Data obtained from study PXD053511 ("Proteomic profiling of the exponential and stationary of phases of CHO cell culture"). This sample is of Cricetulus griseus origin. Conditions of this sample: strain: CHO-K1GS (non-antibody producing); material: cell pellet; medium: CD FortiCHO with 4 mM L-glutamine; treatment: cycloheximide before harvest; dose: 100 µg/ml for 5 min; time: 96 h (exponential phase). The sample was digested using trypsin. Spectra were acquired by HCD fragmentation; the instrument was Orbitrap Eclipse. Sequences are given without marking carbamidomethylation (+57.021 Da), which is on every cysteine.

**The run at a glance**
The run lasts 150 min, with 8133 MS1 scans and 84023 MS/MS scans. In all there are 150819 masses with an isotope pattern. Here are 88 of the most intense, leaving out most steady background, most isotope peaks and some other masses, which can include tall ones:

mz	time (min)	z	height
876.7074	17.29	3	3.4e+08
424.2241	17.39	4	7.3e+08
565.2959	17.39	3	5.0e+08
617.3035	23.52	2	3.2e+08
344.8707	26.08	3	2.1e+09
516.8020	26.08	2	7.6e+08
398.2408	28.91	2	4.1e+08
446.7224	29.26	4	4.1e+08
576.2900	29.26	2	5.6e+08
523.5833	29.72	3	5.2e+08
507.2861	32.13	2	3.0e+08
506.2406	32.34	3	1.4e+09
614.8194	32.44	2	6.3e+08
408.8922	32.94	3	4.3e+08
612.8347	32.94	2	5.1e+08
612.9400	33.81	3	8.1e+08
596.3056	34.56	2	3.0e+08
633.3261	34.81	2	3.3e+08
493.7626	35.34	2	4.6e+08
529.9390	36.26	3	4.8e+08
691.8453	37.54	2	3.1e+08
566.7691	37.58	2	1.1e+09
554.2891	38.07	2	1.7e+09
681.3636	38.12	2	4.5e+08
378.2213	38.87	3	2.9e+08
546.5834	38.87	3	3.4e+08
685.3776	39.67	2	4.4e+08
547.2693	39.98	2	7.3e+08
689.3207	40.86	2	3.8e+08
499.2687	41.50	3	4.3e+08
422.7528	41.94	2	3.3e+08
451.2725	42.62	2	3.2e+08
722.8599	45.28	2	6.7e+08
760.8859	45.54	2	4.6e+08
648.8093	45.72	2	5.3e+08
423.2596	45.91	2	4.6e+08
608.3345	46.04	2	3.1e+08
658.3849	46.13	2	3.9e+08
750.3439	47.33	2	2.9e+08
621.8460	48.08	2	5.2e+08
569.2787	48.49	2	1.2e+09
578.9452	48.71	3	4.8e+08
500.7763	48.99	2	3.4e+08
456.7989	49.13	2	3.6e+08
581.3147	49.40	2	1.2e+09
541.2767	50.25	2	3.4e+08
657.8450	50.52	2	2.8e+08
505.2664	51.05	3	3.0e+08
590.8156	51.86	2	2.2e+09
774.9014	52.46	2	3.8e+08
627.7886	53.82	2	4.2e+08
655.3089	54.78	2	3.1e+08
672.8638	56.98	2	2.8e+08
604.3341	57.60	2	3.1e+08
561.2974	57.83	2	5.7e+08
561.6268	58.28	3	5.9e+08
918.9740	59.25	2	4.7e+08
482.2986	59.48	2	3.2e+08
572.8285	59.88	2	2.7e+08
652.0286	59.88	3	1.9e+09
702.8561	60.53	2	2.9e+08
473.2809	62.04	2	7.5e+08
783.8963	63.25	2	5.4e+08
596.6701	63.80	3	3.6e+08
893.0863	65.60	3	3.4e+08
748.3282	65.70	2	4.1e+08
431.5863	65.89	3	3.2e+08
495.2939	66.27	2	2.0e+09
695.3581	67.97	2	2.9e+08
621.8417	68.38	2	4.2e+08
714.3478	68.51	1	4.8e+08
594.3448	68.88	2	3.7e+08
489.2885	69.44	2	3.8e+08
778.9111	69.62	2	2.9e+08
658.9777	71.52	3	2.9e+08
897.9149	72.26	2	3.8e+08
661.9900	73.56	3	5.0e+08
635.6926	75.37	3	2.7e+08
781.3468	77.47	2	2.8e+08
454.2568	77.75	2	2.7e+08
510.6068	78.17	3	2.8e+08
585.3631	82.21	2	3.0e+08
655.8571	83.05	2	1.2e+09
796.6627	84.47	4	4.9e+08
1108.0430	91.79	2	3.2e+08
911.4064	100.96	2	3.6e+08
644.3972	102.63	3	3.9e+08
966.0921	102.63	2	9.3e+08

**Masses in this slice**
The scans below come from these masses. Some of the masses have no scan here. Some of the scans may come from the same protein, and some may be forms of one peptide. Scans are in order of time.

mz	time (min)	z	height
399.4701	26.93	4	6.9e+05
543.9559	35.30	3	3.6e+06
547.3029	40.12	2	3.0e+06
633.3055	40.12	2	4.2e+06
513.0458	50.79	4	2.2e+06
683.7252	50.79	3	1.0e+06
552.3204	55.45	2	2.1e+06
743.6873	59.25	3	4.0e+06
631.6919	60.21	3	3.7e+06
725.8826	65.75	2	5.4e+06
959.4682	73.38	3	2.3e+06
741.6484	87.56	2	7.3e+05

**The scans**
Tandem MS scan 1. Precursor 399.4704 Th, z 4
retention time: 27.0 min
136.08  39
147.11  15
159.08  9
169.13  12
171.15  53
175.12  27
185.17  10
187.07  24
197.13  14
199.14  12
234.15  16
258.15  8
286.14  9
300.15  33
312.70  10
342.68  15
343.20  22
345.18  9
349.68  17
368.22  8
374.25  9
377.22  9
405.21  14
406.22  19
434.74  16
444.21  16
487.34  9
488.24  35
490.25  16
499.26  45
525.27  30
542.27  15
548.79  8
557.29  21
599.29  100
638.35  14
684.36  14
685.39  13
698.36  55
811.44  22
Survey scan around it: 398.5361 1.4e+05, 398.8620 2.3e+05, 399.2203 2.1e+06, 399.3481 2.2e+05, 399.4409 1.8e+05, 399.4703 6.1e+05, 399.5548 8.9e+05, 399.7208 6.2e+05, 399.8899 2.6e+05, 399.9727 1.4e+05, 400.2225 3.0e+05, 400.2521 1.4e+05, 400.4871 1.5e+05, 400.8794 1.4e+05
Peptide call: NLKELEDEHLAKR (very strong)
Source protein: Nuclear valosin-containing protein-like (Nvl, A0A8C2LNT3)
Fragment ions: 175.12 (y1), 312.70 (y5^2), 368.22 (y6-18^2), 374.25 (y3), 377.22 (y6^2), 434.74 (y7^2), 487.34 (y4), 490.25 (y8-18^2), 499.26 (y8^2)
Probable co-eluting peptide: KEDALLYQSK (3+, m/z 398.88): 147.11 (y1), 234.15 (y2), 258.15 (b2), 444.21 (b4), 525.27 (y4), 557.29 (b5), 638.35 (y5)

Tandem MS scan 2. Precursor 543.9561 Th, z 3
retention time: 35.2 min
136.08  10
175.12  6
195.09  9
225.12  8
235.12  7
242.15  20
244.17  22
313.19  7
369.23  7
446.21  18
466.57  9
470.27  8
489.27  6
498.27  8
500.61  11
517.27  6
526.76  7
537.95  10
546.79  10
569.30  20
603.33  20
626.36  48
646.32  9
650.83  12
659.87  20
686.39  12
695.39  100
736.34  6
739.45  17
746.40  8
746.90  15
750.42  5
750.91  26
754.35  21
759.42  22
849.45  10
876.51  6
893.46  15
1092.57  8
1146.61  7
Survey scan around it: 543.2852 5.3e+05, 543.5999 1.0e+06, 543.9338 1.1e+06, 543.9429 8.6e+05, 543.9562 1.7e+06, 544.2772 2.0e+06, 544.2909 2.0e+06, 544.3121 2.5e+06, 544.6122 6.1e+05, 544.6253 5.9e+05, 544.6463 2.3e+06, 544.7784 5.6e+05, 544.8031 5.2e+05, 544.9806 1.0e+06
Peptide call: HPEVYQHLGVTPPR (very strong)
Source protein: Nuclear valosin-containing protein-like (Nvl, A0A8C2LNT3)
Fragment ions: 136.08 (Imm-Y), 175.12 (y1), 235.12 (b2), 369.23 (y3), 446.21 (b7^2), 470.27 (y4), 498.27 (y13^3), 537.95 (precursor-18^3), 626.36 (y6), 736.34 (b6-18), 739.45 (y7), 746.90 (y13^2), 754.35 (b6), 876.51 (y8)
Probable co-eluting peptide: IQALLDKYNAEKPK (3+, m/z 544.31): 242.15 (b2), 244.17 (y2), 313.19 (b3), 686.39 (y6), 849.45 (y7), 1092.57 (y9)

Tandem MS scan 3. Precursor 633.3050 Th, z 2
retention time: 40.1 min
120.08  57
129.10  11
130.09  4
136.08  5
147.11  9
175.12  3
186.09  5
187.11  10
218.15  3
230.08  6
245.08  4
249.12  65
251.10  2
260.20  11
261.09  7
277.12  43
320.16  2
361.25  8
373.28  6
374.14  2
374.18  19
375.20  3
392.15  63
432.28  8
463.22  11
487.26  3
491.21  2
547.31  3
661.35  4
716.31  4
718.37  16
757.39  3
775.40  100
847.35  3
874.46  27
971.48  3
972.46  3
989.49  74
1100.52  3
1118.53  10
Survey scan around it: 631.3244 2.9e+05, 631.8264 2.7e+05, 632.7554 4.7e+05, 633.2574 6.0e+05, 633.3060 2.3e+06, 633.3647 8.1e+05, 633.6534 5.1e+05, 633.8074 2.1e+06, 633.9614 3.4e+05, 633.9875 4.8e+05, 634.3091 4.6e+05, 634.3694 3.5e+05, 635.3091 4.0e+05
Peptide call: FEDVGGNDATLK (very strong)
Source protein: Nuclear valosin-containing protein-like (Nvl, A0A8C2LNT3)
Fragment ions: 120.08 (Imm-F), 129.10 (y1-18), 130.09 (y1-17), 147.11 (y1), 230.08 (internal ND), 245.08 (internal ED), 249.12 (a2), 260.20 (y2), 277.12 (b2), 361.25 (y3), 374.14 (b3-18), 392.15 (b3), 432.28 (y4), 463.22 (a4), 491.21 (b4), 547.31 (y5), 661.35 (y6), 718.37 (y7), 757.39 (y8-18), 775.40 (y8), 874.46 (y9), 971.48 (y10-18), 972.46 (y10-17), 989.49 (y10), 1100.52 (y11-18), 1118.53 (y11)

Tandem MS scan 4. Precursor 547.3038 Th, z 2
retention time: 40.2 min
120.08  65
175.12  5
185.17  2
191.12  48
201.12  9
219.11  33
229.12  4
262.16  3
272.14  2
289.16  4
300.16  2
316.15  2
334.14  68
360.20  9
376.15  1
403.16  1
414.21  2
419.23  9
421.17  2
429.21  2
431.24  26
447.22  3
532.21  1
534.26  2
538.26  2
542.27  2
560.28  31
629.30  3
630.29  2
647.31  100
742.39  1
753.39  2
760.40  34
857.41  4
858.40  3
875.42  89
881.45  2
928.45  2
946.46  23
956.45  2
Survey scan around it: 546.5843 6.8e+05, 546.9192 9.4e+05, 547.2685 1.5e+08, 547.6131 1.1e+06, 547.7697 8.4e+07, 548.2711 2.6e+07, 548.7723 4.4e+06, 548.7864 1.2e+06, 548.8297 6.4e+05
Peptide call: VIQYLTSNR (strong)
Source protein: Nuclear valosin-containing protein-like (Nvl, A0A8C2LNT3)
Fragment ions: 175.12 (y1), 185.17 (a2), 272.14 (y2-17), 289.16 (y2), 753.39 (y6), 881.45 (y7)
Probable co-eluting peptide: FADLSEAANR (2+, m/z 547.27): 219.11 (b2), 334.14 (b3), 360.20 (y3), 431.24 (y4), 447.22 (b4), 534.26 (b5), 560.28 (y5), 647.31 (y6), 760.40 (y7), 875.42 (y8), 946.46 (y9)

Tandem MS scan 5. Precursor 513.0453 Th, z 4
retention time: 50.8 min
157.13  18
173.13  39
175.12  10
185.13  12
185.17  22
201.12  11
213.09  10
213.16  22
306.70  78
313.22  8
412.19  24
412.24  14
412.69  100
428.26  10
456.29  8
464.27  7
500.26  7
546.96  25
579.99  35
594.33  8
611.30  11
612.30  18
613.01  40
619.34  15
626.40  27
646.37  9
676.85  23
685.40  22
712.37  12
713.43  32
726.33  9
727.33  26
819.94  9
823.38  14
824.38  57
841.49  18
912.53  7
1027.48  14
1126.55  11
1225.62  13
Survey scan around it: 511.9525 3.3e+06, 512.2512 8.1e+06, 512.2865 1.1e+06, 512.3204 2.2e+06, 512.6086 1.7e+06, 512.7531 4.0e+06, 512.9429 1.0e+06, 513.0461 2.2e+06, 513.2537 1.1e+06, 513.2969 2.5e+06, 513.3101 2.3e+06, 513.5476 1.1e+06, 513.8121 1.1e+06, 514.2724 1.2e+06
Peptide call: VLVVGATNRPDSLDPALRR (strong)
Source protein: Nuclear valosin-containing protein-like (Nvl, A0A8C2LNT3)
Fragment ions: 175.12 (y1), 185.17 (a2), 213.16 (b2), 306.70 (y5^2), 412.24 (y7-17^2), 464.27 (y8^2), 546.96 (y15^3), 579.99 (y16^3), 613.01 (y17^3), 819.94 (y15^2)

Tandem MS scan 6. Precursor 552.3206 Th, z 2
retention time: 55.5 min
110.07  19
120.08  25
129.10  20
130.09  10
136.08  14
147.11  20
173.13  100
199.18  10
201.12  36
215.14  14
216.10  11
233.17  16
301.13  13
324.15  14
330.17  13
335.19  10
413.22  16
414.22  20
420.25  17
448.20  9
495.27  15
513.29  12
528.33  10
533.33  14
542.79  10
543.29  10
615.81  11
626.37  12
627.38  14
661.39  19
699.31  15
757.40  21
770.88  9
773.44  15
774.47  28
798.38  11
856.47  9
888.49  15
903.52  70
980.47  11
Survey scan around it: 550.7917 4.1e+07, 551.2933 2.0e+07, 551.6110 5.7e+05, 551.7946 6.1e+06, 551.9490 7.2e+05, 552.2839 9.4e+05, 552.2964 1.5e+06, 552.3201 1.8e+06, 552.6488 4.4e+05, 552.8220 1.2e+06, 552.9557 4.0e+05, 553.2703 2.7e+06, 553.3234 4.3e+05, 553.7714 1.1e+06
Peptide call: SIELQISSVK (very strong)
Source protein: Nuclear valosin-containing protein-like (Nvl, A0A8C2LNT3)
Fragment ions: 129.10 (y1-18), 130.09 (y1-17), 147.11 (y1), 173.13 (a2), 201.12 (b2), 330.17 (b3), 420.25 (y4), 533.33 (y5), 661.39 (y6), 903.52 (y8)
Probable co-eluting peptide: HWPFMVVNDAGRPK (3+, m/z 551.95): 324.15 (b2), 528.33 (y5), 699.31 (b5), 757.40 (y7), 798.38 (b6), 856.47 (y8)

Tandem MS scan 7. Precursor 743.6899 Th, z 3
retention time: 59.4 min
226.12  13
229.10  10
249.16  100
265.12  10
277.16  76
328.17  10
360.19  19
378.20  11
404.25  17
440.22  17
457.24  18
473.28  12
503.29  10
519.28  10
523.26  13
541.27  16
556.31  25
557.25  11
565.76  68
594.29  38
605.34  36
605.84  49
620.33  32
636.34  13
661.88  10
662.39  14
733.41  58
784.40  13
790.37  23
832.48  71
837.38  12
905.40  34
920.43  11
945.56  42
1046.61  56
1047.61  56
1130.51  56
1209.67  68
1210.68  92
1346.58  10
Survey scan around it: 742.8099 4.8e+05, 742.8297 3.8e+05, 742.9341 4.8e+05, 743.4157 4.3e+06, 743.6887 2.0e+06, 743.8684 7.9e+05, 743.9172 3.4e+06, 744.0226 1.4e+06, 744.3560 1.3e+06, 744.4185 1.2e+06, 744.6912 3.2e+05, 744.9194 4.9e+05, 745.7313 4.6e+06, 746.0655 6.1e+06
Peptide call: not identified
Part of the spectrum fits: YLYTLVITDKEK (2+, m/z 743.42): 277.16 (b2), 404.25 (y3), 440.22 (b3), 519.28 (y4), 541.27 (b4), 620.33 (y5), 733.41 (y6), 832.48 (y7), 945.56 (y8), 1046.61 (y9), 1209.67 (y10), 1210.68 (b10)

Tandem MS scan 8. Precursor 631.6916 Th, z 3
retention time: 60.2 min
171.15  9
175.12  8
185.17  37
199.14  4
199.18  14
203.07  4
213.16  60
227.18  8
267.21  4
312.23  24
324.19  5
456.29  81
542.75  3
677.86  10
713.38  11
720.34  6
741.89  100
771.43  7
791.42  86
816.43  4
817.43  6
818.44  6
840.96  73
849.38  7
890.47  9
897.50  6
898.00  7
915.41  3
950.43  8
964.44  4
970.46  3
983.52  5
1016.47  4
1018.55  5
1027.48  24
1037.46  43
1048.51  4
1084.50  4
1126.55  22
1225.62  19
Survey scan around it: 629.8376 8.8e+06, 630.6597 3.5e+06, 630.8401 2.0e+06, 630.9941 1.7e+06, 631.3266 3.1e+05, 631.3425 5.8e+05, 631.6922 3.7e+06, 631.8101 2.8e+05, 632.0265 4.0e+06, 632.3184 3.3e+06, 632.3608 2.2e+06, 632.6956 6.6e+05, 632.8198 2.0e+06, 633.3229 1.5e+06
Relative to scan 5, this peptide measures about 156.10 Da lighter. The peaks in common include scan 5's b2 and y1. Shifted by that mass, divided by the ion's charge: scan 5's y15^2 to 741.89 (y14^2 here).
Peptide call: VLVVGATNRPDSLDPALR (very strong)
Source protein: Nuclear valosin-containing protein-like (Nvl, A0A8C2LNT3)
Fragment ions: 171.15 (internal VV-28), 175.12 (y1), 185.17 (a2), 199.14 (internal VV), 203.07 (internal DS), 213.16 (b2), 312.23 (b3), 456.29 (y4), 677.86 (y12^2), 713.38 (y13^2), 741.89 (y14^2), 771.43 (y7), 791.42 (y15^2), 840.96 (y16^2), 897.50 (y17^2), 898.00 (y17^2 iso1), 983.52 (y9)
Probable co-eluting peptide: LLSTEDIEGMR (2+, m/z 632.32): 227.18 (b2), 720.34 (y6), 849.38 (y7), 950.43 (y8), 1037.46 (y9)

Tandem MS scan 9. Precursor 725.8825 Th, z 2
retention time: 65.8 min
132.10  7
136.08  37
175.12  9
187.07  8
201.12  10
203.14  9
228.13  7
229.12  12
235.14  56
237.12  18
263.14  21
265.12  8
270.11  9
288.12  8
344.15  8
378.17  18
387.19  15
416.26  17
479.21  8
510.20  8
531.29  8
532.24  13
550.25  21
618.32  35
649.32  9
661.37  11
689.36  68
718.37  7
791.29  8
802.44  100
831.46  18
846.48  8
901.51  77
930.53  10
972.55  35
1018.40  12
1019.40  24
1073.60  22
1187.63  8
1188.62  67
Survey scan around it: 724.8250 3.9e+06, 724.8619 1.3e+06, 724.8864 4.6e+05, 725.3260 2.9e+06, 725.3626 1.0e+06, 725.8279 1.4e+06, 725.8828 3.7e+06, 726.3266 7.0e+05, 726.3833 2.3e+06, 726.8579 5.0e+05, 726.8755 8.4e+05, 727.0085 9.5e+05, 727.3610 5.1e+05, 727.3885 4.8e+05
Peptide call: YVDTAVLASDLQR (very strong)
Source protein: Nuclear valosin-containing protein-like (Nvl, A0A8C2LNT3)
Fragment ions: 136.08 (Imm-Y), 175.12 (y1), 201.12 (internal DL-28), 229.12 (internal DL), 235.14 (a2), 263.14 (b2), 270.11 (internal DTA-18), 288.12 (internal DTA), 378.17 (b3), 387.19 (internal VDTA), 416.26 (y3), 479.21 (b4), 531.29 (y4), 532.24 (b5-18), 550.25 (b5), 618.32 (y5), 649.32 (b6), 689.36 (y6), 802.44 (y7), 901.51 (y8), 972.55 (y9), 1073.60 (y10), 1188.62 (y11)

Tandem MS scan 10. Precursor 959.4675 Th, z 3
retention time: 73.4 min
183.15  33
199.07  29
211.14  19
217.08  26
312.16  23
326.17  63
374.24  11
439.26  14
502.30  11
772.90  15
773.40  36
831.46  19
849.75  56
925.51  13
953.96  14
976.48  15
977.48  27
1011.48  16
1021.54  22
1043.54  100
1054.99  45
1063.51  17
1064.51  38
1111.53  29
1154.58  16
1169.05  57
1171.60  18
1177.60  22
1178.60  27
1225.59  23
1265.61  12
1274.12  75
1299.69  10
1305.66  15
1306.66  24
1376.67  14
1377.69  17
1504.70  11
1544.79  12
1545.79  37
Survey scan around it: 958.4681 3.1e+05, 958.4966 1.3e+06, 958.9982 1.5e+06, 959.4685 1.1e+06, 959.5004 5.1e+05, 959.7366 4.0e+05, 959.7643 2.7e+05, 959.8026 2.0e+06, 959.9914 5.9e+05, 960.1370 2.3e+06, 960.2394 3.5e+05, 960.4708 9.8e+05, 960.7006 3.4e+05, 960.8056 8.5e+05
Peptide call: ESLPLDLSDDQSNYKQPDSEIQNLK (very strong)
Source protein: Nuclear valosin-containing protein-like (Nvl, A0A8C2LNT3)
Fragment ions: 183.15 (internal LP-28), 199.07 (b2-18), 211.14 (internal LP), 217.08 (b2), 312.16 (b3-18), 326.17 (internal PLD), 374.24 (y3), 439.26 (internal LPLD), 502.30 (y4), 831.46 (y7), 849.75 (y22^3), 953.96 (y16^2), 1011.48 (y17^2), 1043.54 (y9), 1054.99 (y18^2), 1111.53 (y19^2), 1154.58 (y10-17), 1169.05 (y20^2), 1171.60 (y10), 1225.59 (y21^2), 1265.61 (y22-17^2), 1274.12 (y22^2), 1299.69 (y11)

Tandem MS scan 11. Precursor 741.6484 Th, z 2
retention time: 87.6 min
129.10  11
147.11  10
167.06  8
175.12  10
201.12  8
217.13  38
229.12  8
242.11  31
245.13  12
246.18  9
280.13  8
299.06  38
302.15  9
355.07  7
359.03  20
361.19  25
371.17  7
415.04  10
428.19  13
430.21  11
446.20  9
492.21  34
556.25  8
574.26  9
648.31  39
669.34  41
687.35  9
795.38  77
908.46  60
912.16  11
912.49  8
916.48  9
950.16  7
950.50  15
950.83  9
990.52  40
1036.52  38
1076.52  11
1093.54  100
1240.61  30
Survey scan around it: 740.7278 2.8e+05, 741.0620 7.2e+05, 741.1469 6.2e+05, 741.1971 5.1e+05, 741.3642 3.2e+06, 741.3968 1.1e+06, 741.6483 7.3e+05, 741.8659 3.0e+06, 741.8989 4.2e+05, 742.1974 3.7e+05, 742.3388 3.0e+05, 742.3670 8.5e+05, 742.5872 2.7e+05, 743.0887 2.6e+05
Peptide call: no reliable match

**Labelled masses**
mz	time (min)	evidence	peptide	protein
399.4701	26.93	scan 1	NLKELEDEHLAKR	Nvl
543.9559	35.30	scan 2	HPEVYQHLGVTPPR	Nvl
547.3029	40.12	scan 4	VIQYLTSNR	Nvl
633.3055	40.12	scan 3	FEDVGGNDATLK	Nvl
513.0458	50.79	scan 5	VLVVGATNRPDSLDPALRR	Nvl
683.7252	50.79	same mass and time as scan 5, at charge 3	VLVVGATNRPDSLDPALRR	Nvl
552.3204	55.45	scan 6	SIELQISSVK	Nvl
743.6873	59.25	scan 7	unassigned	-
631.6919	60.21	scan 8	VLVVGATNRPDSLDPALR	Nvl
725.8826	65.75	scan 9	YVDTAVLASDLQR	Nvl
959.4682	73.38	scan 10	ESLPLDLSDDQSNYKQPDSEIQNLK	Nvl
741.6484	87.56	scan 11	unassigned	-

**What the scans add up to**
- Scans 1, 2, 3, 4, 5, 6, 8, 9 and 10: 9 peptides of Nuclear valosin-containing protein-like (Nvl, A0A8C2LNT3). These scans cover residues 17-25, 29-41, 74-86, 183-207, 253-274, 285-298 and 403-421 of its 854 residues.